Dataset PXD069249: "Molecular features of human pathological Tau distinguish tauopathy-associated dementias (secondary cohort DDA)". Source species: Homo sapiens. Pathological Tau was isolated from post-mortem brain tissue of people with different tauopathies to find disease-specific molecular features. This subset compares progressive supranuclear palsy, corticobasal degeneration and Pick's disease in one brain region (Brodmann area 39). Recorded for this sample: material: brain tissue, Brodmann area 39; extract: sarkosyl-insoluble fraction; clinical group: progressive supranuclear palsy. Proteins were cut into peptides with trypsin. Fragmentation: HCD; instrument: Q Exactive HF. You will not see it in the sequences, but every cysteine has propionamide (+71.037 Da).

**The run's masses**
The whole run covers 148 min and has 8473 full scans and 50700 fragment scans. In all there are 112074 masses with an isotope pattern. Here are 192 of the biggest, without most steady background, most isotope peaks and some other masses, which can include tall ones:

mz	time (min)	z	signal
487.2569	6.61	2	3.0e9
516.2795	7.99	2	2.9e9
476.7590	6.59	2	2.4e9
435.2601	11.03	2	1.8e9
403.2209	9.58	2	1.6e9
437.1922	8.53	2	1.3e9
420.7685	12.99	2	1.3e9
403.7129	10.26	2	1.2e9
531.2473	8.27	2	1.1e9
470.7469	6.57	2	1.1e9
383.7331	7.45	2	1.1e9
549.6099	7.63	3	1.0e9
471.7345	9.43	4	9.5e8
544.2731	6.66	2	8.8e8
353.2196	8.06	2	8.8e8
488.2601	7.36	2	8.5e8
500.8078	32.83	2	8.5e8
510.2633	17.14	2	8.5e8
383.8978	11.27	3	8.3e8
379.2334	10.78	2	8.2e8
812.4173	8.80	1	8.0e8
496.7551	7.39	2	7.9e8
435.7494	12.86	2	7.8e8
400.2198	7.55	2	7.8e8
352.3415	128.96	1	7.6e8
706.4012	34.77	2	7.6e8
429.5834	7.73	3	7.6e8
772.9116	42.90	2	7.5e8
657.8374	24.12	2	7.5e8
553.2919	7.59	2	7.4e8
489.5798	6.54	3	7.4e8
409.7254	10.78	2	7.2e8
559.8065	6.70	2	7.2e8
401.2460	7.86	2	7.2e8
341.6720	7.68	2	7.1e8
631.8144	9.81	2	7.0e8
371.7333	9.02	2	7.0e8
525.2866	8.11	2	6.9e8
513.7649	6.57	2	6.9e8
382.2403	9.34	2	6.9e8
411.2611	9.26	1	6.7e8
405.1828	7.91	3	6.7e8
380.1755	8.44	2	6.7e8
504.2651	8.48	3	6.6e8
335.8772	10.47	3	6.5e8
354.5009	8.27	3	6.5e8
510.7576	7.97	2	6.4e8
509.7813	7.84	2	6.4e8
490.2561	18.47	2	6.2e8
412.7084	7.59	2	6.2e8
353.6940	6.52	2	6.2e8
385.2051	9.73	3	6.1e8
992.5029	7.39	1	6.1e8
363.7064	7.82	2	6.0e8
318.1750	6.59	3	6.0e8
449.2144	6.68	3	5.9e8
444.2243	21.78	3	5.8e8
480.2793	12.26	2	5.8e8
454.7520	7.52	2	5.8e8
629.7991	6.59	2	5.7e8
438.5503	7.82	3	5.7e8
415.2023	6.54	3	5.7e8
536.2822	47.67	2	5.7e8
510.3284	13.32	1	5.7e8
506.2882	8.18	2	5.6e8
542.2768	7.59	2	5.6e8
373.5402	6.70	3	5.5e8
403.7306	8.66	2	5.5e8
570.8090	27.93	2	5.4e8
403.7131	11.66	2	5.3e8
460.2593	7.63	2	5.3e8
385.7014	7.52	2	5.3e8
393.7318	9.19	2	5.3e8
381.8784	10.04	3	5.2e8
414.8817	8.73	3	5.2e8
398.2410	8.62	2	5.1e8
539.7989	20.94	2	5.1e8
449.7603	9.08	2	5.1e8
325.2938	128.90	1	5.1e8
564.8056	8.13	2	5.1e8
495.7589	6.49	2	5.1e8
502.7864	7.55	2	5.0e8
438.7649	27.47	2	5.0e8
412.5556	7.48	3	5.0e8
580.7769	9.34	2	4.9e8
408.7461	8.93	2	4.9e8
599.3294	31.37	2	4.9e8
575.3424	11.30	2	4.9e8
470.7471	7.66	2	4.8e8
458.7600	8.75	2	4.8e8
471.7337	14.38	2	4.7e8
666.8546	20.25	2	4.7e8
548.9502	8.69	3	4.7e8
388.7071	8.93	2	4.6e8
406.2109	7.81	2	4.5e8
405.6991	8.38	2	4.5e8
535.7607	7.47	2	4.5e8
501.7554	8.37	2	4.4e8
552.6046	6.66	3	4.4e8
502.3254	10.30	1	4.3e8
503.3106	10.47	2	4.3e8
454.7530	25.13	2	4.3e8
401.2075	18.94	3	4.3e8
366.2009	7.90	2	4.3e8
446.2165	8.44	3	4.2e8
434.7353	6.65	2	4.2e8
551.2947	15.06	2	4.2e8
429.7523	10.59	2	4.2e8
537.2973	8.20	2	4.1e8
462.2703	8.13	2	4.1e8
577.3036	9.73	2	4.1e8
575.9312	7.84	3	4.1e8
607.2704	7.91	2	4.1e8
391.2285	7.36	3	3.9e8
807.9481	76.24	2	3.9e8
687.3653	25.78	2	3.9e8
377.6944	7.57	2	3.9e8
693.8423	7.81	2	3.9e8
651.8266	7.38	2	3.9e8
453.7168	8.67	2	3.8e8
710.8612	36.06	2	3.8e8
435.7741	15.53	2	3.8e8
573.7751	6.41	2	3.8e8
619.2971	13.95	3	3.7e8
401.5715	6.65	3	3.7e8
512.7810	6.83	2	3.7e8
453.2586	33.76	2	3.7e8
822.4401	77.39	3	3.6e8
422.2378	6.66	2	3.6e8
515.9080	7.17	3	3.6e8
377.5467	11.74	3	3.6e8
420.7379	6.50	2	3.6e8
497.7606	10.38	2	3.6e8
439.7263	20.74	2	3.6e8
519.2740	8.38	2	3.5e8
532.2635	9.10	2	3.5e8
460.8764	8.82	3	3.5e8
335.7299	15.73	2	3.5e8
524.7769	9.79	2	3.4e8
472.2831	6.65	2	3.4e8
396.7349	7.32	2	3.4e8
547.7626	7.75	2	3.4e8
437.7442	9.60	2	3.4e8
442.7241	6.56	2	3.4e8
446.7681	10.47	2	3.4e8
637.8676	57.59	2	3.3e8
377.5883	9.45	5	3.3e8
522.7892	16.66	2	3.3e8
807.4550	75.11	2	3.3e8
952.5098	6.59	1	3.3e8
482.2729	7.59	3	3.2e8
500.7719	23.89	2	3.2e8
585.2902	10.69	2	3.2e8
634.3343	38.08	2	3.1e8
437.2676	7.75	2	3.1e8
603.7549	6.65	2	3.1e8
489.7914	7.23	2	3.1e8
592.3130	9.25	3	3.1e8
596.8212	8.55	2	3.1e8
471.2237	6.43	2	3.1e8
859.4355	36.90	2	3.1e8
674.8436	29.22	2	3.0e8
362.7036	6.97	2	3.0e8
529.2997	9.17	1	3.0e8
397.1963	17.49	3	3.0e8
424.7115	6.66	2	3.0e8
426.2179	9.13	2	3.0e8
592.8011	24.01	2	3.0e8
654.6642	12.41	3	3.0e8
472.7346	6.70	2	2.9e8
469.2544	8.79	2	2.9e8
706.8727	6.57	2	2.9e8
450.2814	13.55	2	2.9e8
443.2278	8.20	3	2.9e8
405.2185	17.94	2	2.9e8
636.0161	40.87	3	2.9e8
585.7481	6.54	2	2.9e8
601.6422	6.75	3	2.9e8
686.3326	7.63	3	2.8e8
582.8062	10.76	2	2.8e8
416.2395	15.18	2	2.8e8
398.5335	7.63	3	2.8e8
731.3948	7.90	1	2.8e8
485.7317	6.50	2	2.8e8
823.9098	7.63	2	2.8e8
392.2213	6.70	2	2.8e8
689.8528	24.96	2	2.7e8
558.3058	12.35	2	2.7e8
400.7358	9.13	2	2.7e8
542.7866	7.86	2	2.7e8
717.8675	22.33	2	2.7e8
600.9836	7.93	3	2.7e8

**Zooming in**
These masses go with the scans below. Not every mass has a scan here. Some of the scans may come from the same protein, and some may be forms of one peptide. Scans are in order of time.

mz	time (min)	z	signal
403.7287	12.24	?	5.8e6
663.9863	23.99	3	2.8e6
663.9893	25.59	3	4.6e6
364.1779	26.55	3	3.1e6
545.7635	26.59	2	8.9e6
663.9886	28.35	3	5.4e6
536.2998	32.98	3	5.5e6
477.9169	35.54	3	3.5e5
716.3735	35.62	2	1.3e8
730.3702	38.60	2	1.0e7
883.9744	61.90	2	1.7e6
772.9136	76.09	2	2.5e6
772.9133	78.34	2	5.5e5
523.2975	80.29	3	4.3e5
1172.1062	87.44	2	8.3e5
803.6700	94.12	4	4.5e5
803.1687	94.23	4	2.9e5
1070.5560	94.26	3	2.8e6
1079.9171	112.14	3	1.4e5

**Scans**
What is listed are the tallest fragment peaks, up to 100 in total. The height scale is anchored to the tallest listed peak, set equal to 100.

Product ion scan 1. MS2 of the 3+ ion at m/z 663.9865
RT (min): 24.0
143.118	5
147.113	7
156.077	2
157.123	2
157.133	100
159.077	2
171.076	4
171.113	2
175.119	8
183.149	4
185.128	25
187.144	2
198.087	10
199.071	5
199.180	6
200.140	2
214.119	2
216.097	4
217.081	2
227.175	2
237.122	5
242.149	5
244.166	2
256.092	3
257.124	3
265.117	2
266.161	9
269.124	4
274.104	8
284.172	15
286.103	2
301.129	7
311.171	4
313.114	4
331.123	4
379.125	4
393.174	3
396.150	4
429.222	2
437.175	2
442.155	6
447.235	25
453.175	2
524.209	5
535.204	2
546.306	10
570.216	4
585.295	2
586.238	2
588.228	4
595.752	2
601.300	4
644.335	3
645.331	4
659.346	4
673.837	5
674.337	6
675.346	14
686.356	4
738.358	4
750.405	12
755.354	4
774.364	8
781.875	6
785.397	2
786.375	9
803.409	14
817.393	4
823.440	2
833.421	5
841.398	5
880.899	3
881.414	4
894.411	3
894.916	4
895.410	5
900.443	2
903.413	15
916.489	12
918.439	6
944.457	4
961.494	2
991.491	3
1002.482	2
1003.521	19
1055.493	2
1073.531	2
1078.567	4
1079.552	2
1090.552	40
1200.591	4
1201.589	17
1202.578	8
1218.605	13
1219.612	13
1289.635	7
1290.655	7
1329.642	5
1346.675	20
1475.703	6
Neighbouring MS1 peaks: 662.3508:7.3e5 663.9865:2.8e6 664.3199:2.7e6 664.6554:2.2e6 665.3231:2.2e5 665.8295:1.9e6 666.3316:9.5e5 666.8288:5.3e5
Fragment matches: y(1) (147.11) | y(2) (284.17) | y(3) (447.24) | y(4) (546.31) | y(5) (675.35) | y(6) (803.41) | y(7) (916.49) | y(8) (1003.52) | y(9) (1090.55) | y(10) (1218.61) | y(11) (1289.64) | y(11)(2+) (645.33) | y(12) (1346.68) | y(12)(2+) (673.84) | y(13) (1475.70) | y(13)(2+) (738.36) | y(14)(2+) (781.88) | y(15)(2+) (817.39) | y(17)(2+) (903.41) | b(2) (185.13) | b(3) (242.15) | y(2)-18 (266.16) | y(3)-18 (429.22) | y(6)-18 (785.40) | y(6)-17 (786.38) | y(9)-17 (1073.53) | y(10)-18 (1200.59) | y(10)-17 (1201.59) | y(10)-17(2+) (601.30) | y(12)-17 (1329.64) | y(17)-18(2+) (894.41) | a(2) (157.13) | int. IG-28 (143.12) | int. AS (159.08) | int. IG (171.11) | int. QS-18 (198.09) | int. SE-18 (199.07) | int. QS (216.10) | int. SE (217.08) | int. S(fo)AS-18 (256.09) | int. GAQ (257.12) | int. S(fo)AS (274.10) | int. YH (301.13) | int. GS(fo)AS (331.12) | y(12)(2+) 13C (674.34) | y(17)-18(2+) 13C (894.92) | y(17)-18(2+) 13C2 (895.41) | y(10) 13C (1219.61)
Peptide: AIGS(fo)ASEGAQSSLQEVYHK 0.85 or something unlisted 0.15
Protein: Proteasome subunit alpha type-5 (PSMA5, P28066)

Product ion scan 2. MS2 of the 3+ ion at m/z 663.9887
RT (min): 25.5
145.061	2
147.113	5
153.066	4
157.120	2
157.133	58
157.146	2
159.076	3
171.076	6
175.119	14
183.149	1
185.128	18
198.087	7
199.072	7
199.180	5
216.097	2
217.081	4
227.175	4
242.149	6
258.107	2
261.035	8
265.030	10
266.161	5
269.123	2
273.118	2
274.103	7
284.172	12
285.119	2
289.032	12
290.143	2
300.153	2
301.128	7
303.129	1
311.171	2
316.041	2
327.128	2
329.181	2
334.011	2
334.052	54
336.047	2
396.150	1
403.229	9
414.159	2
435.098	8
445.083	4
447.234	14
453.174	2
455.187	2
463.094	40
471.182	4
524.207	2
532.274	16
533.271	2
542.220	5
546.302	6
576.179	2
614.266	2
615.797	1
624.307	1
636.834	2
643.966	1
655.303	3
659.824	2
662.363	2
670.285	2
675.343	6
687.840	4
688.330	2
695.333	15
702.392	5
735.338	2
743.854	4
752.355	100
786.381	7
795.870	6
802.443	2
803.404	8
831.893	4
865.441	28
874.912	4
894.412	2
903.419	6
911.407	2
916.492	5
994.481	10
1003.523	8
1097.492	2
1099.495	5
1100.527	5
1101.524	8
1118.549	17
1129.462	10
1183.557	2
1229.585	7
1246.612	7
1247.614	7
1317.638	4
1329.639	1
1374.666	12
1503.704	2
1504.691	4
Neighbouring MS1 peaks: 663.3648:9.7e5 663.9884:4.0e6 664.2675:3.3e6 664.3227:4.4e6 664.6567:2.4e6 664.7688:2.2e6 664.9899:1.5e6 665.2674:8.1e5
The same precursor as scan 1, but 2 min later. A modification may sit on another residue here, which would move the fragments between the two sites. Recurring here: that scan's y(2), y(3), y(4), y(5), y(6), y(7), y(8) and y(17)(2+).
Fragment matches: y(1) (147.11) | y(2) (284.17) | y(3) (447.23) | y(4) (546.30) | y(5) (675.34) | y(6) (803.40) | y(7) (916.49) | y(8) (1003.52) | y(9) (1118.55) | y(10) (1246.61) | y(11) (1317.64) | y(12) (1374.67) | y(12)(2+) (687.84) | y(13) (1503.70) | y(13)(2+) (752.36) | y(14)(2+) (795.87) | y(16)(2+) (874.91) | y(17)(2+) (903.42) | b(2) (185.13) | b(3) (242.15) | b(4) (329.18) | y(2)-18 (266.16) | y(6)-17 (786.38) | y(9)-18 (1100.53) | y(9)-17 (1101.52) | y(10)-17 (1229.59) | y(13)-17(2+) (743.85) | y(17)-18(2+) (894.41) | b(4)-18 (311.17) | b(8)-18 (655.30) | a(2) (157.13) | int. GS (145.06) | int. SA (159.08) | int. GSA-18 (198.09) | int. SE-18 (199.07) | int. GSA (216.10) | int. SE (217.08) | int. QE (258.11) | int. SEG (274.10) | int. YH (301.13) | int. GSAS (303.13) | y(10) 13C (1247.61)
Peptide: AIGSASEGAQS(fo)SLQEVYHK 0.85 or something unlisted 0.15
Protein: Proteasome subunit alpha type-5 (PSMA5, P28066)

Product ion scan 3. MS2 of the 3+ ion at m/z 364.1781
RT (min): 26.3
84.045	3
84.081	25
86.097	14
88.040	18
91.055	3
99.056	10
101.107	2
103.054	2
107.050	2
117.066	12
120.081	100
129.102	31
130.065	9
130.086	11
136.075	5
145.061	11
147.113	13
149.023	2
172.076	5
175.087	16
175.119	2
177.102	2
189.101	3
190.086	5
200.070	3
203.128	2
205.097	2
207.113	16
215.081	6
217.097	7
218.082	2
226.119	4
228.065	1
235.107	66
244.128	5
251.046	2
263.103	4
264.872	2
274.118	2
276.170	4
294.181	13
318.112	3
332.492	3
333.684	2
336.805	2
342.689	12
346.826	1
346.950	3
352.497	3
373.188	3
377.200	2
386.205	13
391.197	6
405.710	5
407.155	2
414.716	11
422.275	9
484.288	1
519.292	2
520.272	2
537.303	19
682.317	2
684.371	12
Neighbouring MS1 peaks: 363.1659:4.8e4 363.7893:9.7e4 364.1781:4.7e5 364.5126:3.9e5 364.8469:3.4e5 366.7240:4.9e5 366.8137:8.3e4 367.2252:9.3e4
Fragment matches: y(1) (147.11) | y(2) (294.18) | y(3) (422.28) | y(4) (537.30) | y(5) (684.37) | y(5)(2+) (342.69) | y(6)(2+) (386.21) | y(7)(2+) (414.72) | b(2) (263.10) | b(4) (407.16) | y(1)-18 (129.10) | y(1)-17 (130.09) | y(2)-18 (276.17) | y(3)-17(2+) (203.13) | y(4)-18 (519.29) | y(4)-17 (520.27) | y(5)-18(2+) (333.68) | y(6)-18(2+) (377.20) | y(7)-18(2+) (405.71) | a(1) (88.04) | a(2) (235.11) | int. GS-28 (117.07) | int. GS (145.06) | int. FG-28 (177.10) | int. FG (205.10) | int. DK (244.13) | int. FDK (391.20) | K-17 immonium (84.08) | K immonium (101.11) | F immonium (120.08)
Peptide: DFGSFDKFK 0.99
Protein: Superoxide dismutase [Mn], mitochondrial (SOD2, P04179)

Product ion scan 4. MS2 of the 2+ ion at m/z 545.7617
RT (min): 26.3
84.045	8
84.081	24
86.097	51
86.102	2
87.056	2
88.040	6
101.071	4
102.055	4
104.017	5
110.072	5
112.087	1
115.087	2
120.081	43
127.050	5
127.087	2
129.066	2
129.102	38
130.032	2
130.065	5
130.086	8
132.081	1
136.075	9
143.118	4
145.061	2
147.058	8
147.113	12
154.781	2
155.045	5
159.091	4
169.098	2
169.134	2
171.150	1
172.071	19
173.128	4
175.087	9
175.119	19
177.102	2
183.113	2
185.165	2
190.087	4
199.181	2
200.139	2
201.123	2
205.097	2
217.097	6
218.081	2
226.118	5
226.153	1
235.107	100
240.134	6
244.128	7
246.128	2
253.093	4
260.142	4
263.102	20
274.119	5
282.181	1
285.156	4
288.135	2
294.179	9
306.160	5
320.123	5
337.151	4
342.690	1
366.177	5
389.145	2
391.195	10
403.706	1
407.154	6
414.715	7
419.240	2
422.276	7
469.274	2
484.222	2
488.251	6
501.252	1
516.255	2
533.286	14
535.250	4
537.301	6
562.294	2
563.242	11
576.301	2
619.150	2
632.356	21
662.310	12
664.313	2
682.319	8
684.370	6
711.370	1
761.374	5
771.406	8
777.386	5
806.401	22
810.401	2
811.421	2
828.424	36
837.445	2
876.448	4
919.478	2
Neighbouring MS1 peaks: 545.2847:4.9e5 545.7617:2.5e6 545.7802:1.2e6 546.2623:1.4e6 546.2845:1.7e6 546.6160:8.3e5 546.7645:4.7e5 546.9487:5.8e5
The same neutral mass as scan 3, in a different charge state and at about the same time. The peaks in common include that scan's b(4), y(1), y(2), y(3), y(4), y(5), y(5)(2+) and y(7)(2+).
Fragment matches: y(1) (147.11) | y(2) (294.18) | y(3) (422.28) | y(4) (537.30) | y(5) (684.37) | y(5)(2+) (342.69) | y(6) (771.41) | y(7) (828.42) | y(7)(2+) (414.72) | y(8)(2+) (488.25) | b(2) (263.10) | b(3) (320.12) | b(4) (407.15) | y(1)-18 (129.10) | y(1)-17 (130.09) | b(4)-18 (389.15) | a(1) (88.04) | a(2) (235.11) | int. FDK (391.20) | K-17 immonium (84.08) | F immonium (120.08)
Peptide: DFGSFDKFK 0.99
Protein: Superoxide dismutase [Mn], mitochondrial (SOD2, P04179)
Likely co-fragmented peptide: GNLCVNLMR, 2+, precursor 545.78. Ions: b(2) (172.07) | y(1) (175.12) | b(3) (285.16) | y(2) (306.16) | y(3) (419.24) | y(4) (533.29) | y(5) (632.36) | y(6) (806.40) | y(7) (919.48)

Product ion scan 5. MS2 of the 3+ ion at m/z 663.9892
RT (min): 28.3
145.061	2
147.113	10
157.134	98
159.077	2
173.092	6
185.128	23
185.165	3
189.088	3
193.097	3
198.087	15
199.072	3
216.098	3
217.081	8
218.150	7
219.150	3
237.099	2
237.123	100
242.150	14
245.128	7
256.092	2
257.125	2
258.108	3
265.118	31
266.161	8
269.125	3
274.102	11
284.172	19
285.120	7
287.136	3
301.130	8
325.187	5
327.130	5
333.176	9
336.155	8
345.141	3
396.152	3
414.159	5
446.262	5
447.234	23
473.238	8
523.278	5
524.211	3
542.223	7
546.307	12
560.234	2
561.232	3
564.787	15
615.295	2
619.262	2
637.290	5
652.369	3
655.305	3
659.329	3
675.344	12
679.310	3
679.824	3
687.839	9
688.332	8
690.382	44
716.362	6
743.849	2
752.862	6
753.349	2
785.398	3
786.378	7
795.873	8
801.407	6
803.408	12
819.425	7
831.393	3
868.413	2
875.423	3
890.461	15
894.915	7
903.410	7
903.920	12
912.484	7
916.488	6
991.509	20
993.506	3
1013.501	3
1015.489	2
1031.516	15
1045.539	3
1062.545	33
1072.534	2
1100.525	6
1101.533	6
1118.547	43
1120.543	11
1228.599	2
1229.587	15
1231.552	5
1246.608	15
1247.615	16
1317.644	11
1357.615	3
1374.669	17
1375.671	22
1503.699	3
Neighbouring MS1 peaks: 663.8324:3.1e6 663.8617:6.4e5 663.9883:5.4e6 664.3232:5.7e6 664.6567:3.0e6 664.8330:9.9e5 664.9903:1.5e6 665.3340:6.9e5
The same precursor as scan 2, but 3 min later. A modification may sit on another residue here, which would move the fragments between the two sites. The peaks in common include scan 2's y(9), y(10), y(11), y(12), y(12)(2+), y(13), y(14)(2+) and y(17)(2+).
Fragment matches: y(1) (147.11) | y(2) (284.17) | y(3) (447.23) | y(4) (546.31) | y(5) (675.34) | y(6) (803.41) | y(7) (916.49) | y(8) (1031.52) | y(9) (1118.55) | y(10) (1246.61) | y(11) (1317.64) | y(11)(2+) (659.33) | y(12) (1374.67) | y(12)(2+) (687.84) | y(13) (1503.70) | y(14)(2+) (795.87) | y(15)(2+) (831.39) | y(17)(2+) (903.41) | b(2) (185.13) | b(3) (242.15) | y(2)-18 (266.16) | y(6)-18 (785.40) | y(6)-17 (786.38) | y(8)-18 (1013.50) | y(10)-18 (1228.60) | y(10)-17 (1229.59) | y(10)-17(2+) (615.30) | y(13)-17(2+) (743.85) | b(8)-18 (655.31) | a(2) (157.13) | int. GS (145.06) | int. SA (159.08) | int. SE-28 (189.09) | int. QS-18 (198.09) | int. SE-18 (199.07) | int. QS (216.10) | int. SE (217.08) | int. SEG-18 (256.09) | int. GAQ (257.13) | int. QE (258.11) | int. AQS-18 (269.13) | int. SEG (274.10) | int. AQS (287.14) | int. YH (301.13) | int. ASEG (345.14) | y(17)(2+) 13C (903.92) | y(10) 13C (1247.62) | y(12) 13C (1375.67)
Peptide: AIGSASEGAQSS(fo)LQEVYHK 0.90
Protein: Proteasome subunit alpha type-5 (PSMA5, P28066)

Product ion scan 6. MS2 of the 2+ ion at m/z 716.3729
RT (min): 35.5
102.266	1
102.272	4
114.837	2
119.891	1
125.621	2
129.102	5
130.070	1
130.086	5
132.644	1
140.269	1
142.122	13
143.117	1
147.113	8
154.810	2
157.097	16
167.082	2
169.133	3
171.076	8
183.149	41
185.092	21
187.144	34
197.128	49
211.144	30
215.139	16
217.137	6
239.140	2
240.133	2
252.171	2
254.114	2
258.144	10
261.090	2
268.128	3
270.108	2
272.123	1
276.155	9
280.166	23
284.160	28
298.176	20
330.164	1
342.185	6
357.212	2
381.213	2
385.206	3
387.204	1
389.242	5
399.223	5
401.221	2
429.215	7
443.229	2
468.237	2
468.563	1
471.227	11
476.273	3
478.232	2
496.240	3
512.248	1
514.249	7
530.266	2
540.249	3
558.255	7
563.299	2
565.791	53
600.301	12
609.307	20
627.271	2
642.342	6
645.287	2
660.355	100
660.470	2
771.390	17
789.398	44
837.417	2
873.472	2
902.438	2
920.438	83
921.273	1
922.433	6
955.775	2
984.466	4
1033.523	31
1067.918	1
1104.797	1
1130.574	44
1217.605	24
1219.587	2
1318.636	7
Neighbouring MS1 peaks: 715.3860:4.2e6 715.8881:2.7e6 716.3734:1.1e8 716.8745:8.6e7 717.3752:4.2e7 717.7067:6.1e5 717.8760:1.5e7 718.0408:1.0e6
Fragment matches: y(1) (147.11) | y(2) (276.16) | y(3) (389.24) | y(4) (476.27) | y(5) (563.30) | y(6) (660.36) | y(7) (789.40) | y(8) (920.44) | y(9) (1033.52) | y(10) (1130.57) | y(10)(2+) (565.79) | y(11) (1217.61) | y(11)(2+) (609.31) | b(2) (215.14) | b(4) (399.22) | y(1)-18 (129.10) | y(1)-17 (130.09) | y(2)-18 (258.14) | y(6)-18 (642.34) | y(7)-18 (771.39) | y(11)-18(2+) (600.30) | b(2)-18 (197.13) | b(3)-18 (284.16) | b(4)-18 (381.21) | a(2) (187.14) | int. SP-28 (157.10) | int. SP-18 (167.08) | int. PL-28 (183.15) | int. SP (185.09) | int. PL (211.14) | int. PSS-18 (254.11) | int. ME (261.09) | int. PSS (272.12) | int. SPL-18 (280.17) | int. SPL (298.18) | int. SIE (330.16) | int. PLM (342.19) | int. PSSI (385.21) | int. SPLM (429.22) | int. PLME (471.23) | int. PSSIE (514.25)
Peptide: ITSPLMEPSSIEK 0.99
Protein: Proteasome subunit alpha type-5 (PSMA5, P28066)

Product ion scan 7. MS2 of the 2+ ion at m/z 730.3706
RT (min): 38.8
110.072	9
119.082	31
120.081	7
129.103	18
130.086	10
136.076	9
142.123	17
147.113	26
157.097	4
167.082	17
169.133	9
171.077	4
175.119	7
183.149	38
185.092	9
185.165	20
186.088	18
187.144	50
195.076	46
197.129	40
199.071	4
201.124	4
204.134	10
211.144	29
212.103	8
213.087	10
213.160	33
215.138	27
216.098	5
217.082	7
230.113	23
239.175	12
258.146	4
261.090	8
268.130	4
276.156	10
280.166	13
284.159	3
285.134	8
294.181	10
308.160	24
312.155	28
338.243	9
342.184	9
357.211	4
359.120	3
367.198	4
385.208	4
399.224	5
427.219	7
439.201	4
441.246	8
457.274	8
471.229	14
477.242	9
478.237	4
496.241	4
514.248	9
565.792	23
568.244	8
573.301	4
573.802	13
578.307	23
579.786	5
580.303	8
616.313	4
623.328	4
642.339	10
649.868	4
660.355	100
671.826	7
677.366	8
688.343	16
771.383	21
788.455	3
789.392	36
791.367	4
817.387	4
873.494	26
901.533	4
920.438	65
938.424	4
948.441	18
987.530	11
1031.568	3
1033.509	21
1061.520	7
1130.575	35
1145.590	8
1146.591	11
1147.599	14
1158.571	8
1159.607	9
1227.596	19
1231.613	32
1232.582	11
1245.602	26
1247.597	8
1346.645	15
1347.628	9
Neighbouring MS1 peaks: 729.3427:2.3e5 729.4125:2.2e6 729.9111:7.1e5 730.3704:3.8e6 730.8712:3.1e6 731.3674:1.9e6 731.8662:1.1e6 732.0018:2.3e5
Against scan 6, this peptide measures about 28.00 Da heavier. Shared peaks include that scan's b(2), y(1), y(2), y(6), y(7), y(8), y(10) and y(10)(2+). Moved by the same mass: scan 6's b(4) to 427.22, y(11) to 1245.60.
Fragment matches: y(1) (147.11) | y(2) (276.16) | y(6) (660.36) | y(7) (789.39) | y(8) (920.44) | y(10) (1130.58) | y(10)(2+) (565.79) | y(11) (1245.60) | y(12) (1346.65) | b(2) (215.14) | b(4) (427.22) | y(1)-18 (129.10) | y(1)-17 (130.09) | y(2)-18 (258.15) | y(6)-18 (642.34) | y(7)-18 (771.38) | y(11)-18 (1227.60) | b(2)-18 (197.13) | b(3)-18 (312.16) | a(2) (187.14) | a(4) (399.22) | int. PLM (342.18) | int. PSSI (385.21) | int. PLME (471.23) | int. PSSIE (514.25)
Peptide: ITS(fo)PLMEPSSIEK 0.90
Protein: Proteasome subunit alpha type-5 (PSMA5, P28066)

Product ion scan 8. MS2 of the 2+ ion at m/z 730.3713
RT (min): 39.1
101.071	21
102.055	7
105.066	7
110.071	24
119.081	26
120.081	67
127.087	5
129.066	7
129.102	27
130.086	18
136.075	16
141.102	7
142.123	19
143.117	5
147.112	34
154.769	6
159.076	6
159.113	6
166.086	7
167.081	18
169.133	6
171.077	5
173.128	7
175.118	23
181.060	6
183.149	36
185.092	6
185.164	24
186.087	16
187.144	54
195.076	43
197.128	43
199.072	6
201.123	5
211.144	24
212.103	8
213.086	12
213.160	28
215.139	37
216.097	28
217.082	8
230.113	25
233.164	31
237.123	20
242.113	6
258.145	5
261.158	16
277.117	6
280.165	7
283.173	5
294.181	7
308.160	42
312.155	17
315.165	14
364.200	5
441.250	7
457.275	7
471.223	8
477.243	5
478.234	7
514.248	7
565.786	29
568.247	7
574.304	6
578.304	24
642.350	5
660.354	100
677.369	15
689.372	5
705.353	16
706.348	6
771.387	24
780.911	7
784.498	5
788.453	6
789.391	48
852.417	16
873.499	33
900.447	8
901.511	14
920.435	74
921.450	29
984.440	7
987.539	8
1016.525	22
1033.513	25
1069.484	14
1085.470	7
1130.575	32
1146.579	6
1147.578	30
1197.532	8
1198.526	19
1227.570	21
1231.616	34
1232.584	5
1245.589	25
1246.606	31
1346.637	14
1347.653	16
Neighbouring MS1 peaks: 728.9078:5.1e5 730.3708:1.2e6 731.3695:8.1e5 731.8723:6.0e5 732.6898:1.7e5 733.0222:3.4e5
The same precursor as scan 7 and at about the same time. The peaks in common include scan 7's y(1), y(6), y(7), y(8), y(10), y(10)(2+), y(11) and y(12).
Fragment matches: y(1) (147.11) | y(6) (660.35) | y(7) (789.39) | y(8) (920.44) | y(9) (1033.51) | y(10) (1130.58) | y(10)(2+) (565.79) | y(11) (1245.59) | y(12) (1346.64) | b(2) (215.14) | y(1)-18 (129.10) | y(1)-17 (130.09) | y(2)-18 (258.15) | y(6)-18 (642.35) | y(7)-18 (771.39) | y(11)-18 (1227.57) | b(2)-18 (197.13) | b(3)-18 (312.16) | a(2) (187.14) | int. PLME (471.22) | int. PSSIE (514.25) | E immonium (102.06)
Peptide: ITS(fo)PLMEPSSIEK 0.90
Protein: Proteasome subunit alpha type-5 (PSMA5, P28066)

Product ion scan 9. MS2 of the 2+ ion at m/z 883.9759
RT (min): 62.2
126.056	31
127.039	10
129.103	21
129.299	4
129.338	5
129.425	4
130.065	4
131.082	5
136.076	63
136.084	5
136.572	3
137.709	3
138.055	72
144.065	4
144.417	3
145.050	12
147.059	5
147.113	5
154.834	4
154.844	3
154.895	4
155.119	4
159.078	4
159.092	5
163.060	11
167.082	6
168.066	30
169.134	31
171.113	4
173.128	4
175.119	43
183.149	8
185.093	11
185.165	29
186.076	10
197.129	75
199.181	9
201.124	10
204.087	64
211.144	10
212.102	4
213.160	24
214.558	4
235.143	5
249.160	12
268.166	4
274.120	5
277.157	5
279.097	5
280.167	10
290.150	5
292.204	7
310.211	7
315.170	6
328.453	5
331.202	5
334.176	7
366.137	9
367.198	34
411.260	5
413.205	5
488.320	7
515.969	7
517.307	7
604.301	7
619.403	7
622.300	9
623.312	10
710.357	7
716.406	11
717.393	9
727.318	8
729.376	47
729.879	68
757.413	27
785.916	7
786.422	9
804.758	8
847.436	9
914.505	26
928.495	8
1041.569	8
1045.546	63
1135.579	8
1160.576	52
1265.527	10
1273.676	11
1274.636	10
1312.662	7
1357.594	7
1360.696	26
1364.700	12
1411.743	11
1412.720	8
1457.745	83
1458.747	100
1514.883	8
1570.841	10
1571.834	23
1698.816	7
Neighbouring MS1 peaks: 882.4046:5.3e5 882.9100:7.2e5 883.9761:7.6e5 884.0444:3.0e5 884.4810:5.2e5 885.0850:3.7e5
Fragment matches: y(1) (175.12) | y(5) (517.31) | y(7) (716.41) | y(8) (847.44) | y(10) (1045.55) | y(11) (1160.58) | y(13) (1360.70) | y(14) (1457.75) | y(14)(2+) (729.38) | y(15) (1570.84) | y(15)(2+) (785.92) | b(2) (197.13) | b(3) (310.21) | b(3)-18 (292.20) | a(2) (169.13) | int. LPSL (411.26) | int. PSLS(fo) (413.21) | y(14)(2+) 13C (729.88) | y(15)(2+) 13C (786.42) | y(14) 13C (1458.75)
Peptide: VPLPSLS(fo)PTMQAGTIAR 0.90
Protein: Dihydrolipoyllysine-residue acetyltransferase component of pyruvate dehydrogenase complex, mitochondrial (DLAT, P10515)

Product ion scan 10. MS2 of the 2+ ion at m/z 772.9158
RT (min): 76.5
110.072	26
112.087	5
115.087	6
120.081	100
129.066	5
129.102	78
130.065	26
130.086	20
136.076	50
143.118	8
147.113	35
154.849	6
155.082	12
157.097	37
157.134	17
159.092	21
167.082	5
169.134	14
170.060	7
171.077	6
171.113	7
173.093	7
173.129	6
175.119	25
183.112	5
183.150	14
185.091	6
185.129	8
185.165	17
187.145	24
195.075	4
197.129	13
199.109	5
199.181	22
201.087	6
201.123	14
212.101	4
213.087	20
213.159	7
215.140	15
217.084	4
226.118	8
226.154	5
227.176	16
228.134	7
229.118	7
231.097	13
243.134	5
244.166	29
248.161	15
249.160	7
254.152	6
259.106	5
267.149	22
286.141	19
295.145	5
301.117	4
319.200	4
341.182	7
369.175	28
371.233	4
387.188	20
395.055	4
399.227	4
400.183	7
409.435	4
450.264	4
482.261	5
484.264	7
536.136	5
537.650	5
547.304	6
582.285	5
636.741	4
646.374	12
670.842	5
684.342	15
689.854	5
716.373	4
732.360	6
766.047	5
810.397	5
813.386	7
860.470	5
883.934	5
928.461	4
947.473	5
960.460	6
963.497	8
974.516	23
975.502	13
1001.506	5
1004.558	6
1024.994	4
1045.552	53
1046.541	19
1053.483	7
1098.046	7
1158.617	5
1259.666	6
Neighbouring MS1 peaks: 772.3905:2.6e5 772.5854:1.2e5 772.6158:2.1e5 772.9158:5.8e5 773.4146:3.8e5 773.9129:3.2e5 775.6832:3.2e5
Fragment matches: y(1) (147.11) | y(2) (248.16) | y(3) (319.20) | y(5) (547.30) | y(6) (646.37) | y(8) (860.47) | y(9) (974.52) | y(10) (1045.55) | y(11) (1158.62) | y(12) (1259.67) | b(2) (157.10) | b(3) (286.14) | b(4) (387.19) | y(1)-17 (130.09) | b(4)-18 (369.18) | b(5)-18 (482.26) | a(2) (129.10) | int. AND (301.12) | int. ANDV (400.18)
Peptide: GVETIANDVVS(fo)LATK 0.85 or something unlisted 0.15
Protein: Dihydrolipoyllysine-residue acetyltransferase component of pyruvate dehydrogenase complex, mitochondrial (DLAT, P10515)

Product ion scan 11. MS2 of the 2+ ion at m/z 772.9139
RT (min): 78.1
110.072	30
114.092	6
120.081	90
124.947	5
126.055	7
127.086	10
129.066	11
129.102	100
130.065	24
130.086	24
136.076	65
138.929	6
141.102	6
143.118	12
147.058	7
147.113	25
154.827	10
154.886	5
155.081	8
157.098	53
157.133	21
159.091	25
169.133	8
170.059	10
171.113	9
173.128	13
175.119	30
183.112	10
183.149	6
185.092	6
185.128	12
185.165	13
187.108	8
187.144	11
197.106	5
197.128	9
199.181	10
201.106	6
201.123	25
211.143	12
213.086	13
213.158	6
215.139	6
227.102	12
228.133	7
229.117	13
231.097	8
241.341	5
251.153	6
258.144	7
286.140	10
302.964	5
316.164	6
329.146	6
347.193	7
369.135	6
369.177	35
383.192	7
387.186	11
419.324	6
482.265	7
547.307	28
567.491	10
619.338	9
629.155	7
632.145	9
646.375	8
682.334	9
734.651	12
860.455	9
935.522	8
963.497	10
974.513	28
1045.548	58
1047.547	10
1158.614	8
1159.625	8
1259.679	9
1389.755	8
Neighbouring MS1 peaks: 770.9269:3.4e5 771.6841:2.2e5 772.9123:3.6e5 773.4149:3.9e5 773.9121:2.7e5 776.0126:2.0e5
Same precursor as scan 10, but 2 min later. A modification may sit on another residue here, which would move the fragments between the two sites. Shared peaks include that scan's b(3), b(4), y(1), y(5), y(6), y(9), y(10) and y(12).
Fragment matches: y(1) (147.11) | y(3) (347.19) | y(5) (547.31) | y(6) (646.38) | y(9) (974.51) | y(10) (1045.55) | y(12) (1259.68) | b(2) (157.10) | b(3) (286.14) | b(4) (387.19) | y(1)-17 (130.09) | b(4)-18 (369.18) | b(5)-18 (482.27) | a(2) (129.10) | a(3) (258.14) | int. NDV (329.15)
Peptide: GVETIANDVVSLAT(fo)K 0.85 or something unlisted 0.15
Protein: Dihydrolipoyllysine-residue acetyltransferase component of pyruvate dehydrogenase complex, mitochondrial (DLAT, P10515)

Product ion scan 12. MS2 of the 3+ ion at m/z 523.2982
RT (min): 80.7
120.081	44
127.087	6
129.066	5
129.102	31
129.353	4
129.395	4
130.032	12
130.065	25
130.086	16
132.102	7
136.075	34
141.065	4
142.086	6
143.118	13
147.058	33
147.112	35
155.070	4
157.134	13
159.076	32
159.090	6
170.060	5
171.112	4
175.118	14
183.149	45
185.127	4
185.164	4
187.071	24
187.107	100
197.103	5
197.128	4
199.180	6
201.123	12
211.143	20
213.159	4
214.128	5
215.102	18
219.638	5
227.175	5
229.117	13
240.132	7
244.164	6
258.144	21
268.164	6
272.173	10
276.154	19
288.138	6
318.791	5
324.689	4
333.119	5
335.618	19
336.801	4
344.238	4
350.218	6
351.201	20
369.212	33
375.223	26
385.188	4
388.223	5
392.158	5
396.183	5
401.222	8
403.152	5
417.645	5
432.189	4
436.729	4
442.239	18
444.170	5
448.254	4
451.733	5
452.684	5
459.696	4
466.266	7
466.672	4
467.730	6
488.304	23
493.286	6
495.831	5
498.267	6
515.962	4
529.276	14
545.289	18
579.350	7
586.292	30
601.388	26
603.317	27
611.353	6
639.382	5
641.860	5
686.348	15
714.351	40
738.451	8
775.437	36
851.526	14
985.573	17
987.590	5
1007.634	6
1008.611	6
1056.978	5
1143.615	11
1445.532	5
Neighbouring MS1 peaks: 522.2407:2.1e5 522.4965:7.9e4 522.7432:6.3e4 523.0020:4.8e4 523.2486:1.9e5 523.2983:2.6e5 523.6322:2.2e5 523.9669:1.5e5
Fragment matches: y(1) (147.11) | y(2) (276.15) | y(3) (375.22) | y(4) (488.30) | y(5) (601.39) | y(6) (775.44) | y(6)(2+) (388.22) | y(8) (985.57) | y(8)(2+) (493.29) | b(2) (215.10) | y(1)-18 (129.10) | y(1)-17 (130.09) | y(2)-18 (258.14) | a(2) (187.11) | int. PLG (268.16) | int. PLGT (369.21) | int. PLC (385.19) | int. LCI (401.22) | int. PLGTP (466.27) | int. PLGTPL (579.35) | int. PLCII (611.35)
Peptide: DVPLGTPLCIIVEK 0.99
Protein: Dihydrolipoyllysine-residue acetyltransferase component of pyruvate dehydrogenase complex, mitochondrial (DLAT, P10515)

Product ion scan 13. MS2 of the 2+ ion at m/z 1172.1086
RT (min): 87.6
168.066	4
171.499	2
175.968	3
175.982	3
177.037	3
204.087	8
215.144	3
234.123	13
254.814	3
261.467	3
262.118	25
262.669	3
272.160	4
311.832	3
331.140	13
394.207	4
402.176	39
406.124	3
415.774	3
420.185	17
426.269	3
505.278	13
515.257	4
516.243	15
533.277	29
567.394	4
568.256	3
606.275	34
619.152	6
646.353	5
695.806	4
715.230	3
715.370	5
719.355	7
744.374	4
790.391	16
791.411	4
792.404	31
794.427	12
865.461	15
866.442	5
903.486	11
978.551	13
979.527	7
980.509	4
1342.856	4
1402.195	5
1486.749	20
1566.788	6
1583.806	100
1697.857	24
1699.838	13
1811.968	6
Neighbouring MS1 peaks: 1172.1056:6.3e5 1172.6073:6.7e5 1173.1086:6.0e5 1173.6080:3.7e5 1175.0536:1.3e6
Fragment matches: y(6) (606.28) | y(7) (719.36) | y(8) (790.39) | y(9) (903.49) | y(14) (1486.75) | y(15) (1583.81) | y(15)(2+) (792.40) | y(16) (1697.86) | b(2) (262.12) | b(4) (420.19) | b(5) (533.28) | b(6) (646.35) | y(15)-17 (1566.79) | b(3)-18 (331.14) | b(4)-18 (402.18) | b(5)-18 (515.26) | b(5)-17 (516.24) | a(2) (234.12) | a(5) (505.28) | int. SAI (272.16) | int. PPQA (394.21) | int. PPQAC (568.26)
Peptide: NFSAIINPPQACILAIGASEDK 0.90
Protein: Dihydrolipoyllysine-residue acetyltransferase component of pyruvate dehydrogenase complex, mitochondrial (DLAT, P10515)

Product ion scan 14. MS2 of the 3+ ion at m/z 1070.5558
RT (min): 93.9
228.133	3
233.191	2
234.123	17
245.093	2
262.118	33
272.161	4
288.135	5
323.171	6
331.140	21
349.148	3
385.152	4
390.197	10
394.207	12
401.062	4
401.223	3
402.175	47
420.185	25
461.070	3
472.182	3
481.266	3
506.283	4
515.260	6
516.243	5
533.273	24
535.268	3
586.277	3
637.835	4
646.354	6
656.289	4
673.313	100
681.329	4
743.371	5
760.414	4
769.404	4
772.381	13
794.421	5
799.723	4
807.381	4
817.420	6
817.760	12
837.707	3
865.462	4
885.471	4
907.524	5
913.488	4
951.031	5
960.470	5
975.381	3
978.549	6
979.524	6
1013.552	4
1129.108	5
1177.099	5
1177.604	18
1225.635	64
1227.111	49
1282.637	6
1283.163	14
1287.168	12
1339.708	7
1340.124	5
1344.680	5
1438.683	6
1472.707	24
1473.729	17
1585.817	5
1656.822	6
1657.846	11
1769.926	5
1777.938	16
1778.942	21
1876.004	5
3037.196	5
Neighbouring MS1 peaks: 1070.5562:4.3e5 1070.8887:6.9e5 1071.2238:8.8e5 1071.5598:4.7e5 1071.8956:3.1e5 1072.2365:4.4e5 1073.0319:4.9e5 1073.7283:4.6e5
Relative to scan 13, this peptide measures about 866.44 Da heavier. Recurring here: that scan's b(2), b(4), b(5) and b(6). Shifted by that mass, divided by the ion's charge: scan 13's y(6) to 1472.71 (y(14) here), y(7) to 1585.82 (y(15) here), y(8) to 1656.82 (y(16) here), y(9) to 1769.93 (y(17) here), y(15)(2+) to 1225.64 (y(23)(2+) here).
Fragment matches: y(3) (390.20) | y(6) (673.31) | y(7) (772.38) | y(8) (885.47) | y(9) (1013.55) | y(12) (1344.68) | y(14) (1472.71) | y(15) (1585.82) | y(16) (1656.82) | y(17) (1769.93) | y(22)(2+) (1177.10) | y(23)(2+) (1225.64) | y(24)(2+) (1282.64) | b(2) (262.12) | b(3) (349.15) | b(4) (420.19) | b(5) (533.27) | b(6) (646.35) | y(6)-17 (656.29) | b(2)-17 (245.09) | b(3)-18 (331.14) | b(4)-18 (402.18) | b(5)-18 (515.26) | b(5)-17 (516.24) | b(7)-17 (743.37) | b(17)-17 (1777.94) | a(2) (234.12) | int. IN (228.13) | int. SAI (272.16) | int. CI (288.14) | int. PPQ (323.17) | int. PPQA (394.21) | int. CIL (401.22) | b(17)-17 13C (1778.94)
Peptide: NFSAIINPPQACILAIGASEDKLVPADNEK 0.99
Protein: Dihydrolipoyllysine-residue acetyltransferase component of pyruvate dehydrogenase complex, mitochondrial (DLAT, P10515)

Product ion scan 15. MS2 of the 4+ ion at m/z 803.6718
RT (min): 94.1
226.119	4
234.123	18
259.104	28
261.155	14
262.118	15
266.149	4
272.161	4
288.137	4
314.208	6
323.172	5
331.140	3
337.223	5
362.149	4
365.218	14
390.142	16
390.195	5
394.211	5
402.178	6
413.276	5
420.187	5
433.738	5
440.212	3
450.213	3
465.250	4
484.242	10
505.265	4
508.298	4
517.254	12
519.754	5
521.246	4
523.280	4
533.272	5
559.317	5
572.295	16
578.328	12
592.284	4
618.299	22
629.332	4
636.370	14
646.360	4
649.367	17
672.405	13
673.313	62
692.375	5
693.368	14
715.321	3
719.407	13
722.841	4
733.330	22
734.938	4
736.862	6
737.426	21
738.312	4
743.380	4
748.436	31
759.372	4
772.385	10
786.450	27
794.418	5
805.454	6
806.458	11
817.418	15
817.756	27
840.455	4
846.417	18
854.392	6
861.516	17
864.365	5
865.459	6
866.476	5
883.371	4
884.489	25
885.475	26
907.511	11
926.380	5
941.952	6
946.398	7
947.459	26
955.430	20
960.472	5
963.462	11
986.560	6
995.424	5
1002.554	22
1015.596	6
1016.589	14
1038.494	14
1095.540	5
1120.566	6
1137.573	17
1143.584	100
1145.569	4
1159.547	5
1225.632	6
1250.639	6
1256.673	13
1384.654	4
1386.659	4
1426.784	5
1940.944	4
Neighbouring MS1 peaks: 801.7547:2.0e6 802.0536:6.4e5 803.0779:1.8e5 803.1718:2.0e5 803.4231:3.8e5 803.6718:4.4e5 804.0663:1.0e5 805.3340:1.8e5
Fragment matches: y(3) (390.20) | y(6) (673.31) | y(7) (772.39) | y(8) (885.48) | y(11)(2+) (629.33) | y(14)(2+) (736.86) | y(23)(2+) (1225.63) | y(23)(3+) (817.42) | b(2) (262.12) | b(4) (420.19) | b(5) (533.27) | b(6) (646.36) | b(3)-18 (331.14) | b(4)-18 (402.18) | b(7)-17 (743.38) | a(2) (234.12) | y(23)(3+) 13C (817.76)
Peptide: NFSAIINPPQACILAIGASEDKLVPADNEK as its M+2 isotope 0.90
Protein: Dihydrolipoyllysine-residue acetyltransferase component of pyruvate dehydrogenase complex, mitochondrial (DLAT, P10515)

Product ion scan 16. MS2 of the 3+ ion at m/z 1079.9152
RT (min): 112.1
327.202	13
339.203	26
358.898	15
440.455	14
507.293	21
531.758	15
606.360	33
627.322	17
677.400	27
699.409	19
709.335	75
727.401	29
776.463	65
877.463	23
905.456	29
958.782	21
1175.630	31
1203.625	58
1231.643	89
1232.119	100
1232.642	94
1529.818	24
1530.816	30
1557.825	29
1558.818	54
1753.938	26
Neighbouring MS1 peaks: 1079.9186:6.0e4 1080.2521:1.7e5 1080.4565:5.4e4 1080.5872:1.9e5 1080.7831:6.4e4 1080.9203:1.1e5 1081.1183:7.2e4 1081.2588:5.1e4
Fragment matches: y(6) (727.40) | y(10) (1203.63) | y(14) (1557.83) | y(16) (1753.94) | y(16)(2+) (877.46) | y(24)(2+) (1231.64) | b(4) (339.20) | b(6) (507.29) | b(8) (677.40) | b(9) (776.46) | y(14) 13C (1558.82)
Peptide: VAPAPAAVVPPTGPGMAPVPTGVFTDIPIS(fo)NIR 0.20 or VAPAPAAVVPPTGPGMAPVPTGVFT(fo)DIPISNIR 0.10 or something unlisted 0.70
Protein: Dihydrolipoyllysine-residue acetyltransferase component of pyruvate dehydrogenase complex, mitochondrial (DLAT, P10515), if the peptide is right

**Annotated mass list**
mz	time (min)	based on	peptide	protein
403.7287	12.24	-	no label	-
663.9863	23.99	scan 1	AIGS(fo)ASEGAQSSLQEVYHK	PSMA5
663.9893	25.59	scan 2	AIGSASEGAQS(fo)SLQEVYHK	PSMA5
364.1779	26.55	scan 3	DFGSFDKFK	SOD2
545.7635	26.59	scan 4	DFGSFDKFK	SOD2
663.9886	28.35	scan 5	AIGSASEGAQSS(fo)LQEVYHK	PSMA5
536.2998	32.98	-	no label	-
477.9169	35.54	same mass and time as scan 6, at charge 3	ITSPLMEPSSIEK	PSMA5
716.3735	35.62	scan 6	ITSPLMEPSSIEK	PSMA5
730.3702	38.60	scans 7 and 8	ITS(fo)PLMEPSSIEK	PSMA5
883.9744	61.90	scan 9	VPLPSLS(fo)PTMQAGTIAR	DLAT
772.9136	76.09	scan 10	GVETIANDVVS(fo)LATK	DLAT
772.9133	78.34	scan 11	GVETIANDVVSLAT(fo)K	DLAT
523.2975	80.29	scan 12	DVPLGTPLCIIVEK	DLAT
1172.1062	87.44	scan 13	NFSAIINPPQACILAIGASEDK	DLAT
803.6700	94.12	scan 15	NFSAIINPPQACILAIGASEDKLVPADNEK as its M+2 isotope	DLAT
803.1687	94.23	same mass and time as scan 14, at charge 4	NFSAIINPPQACILAIGASEDKLVPADNEK	DLAT
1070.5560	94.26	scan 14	NFSAIINPPQACILAIGASEDKLVPADNEK	DLAT
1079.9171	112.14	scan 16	VAPAPAAVVPPTGPGMAPVPTGVFTDIPIS(fo)NIR (only a guess)	DLAT, if the peptide is right

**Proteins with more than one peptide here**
- Scans 1, 2, 5, 6, 7 and 8: 2 peptides of Proteasome subunit alpha type-5 (PSMA5, P28066). These scans cover residues 54-66 and 169-187 of its 241 residues.
- Scans 9, 10, 11, 12, 13, 14 and 15: 5 peptides of Dihydrolipoyllysine-residue acetyltransferase component of pyruvate dehydrogenase complex, mitochondrial (DLAT, P10515). These scans cover residues 94-110, 283-296, 533-547 and 575-604 of its 647 residues. Scan 16 may belong here too.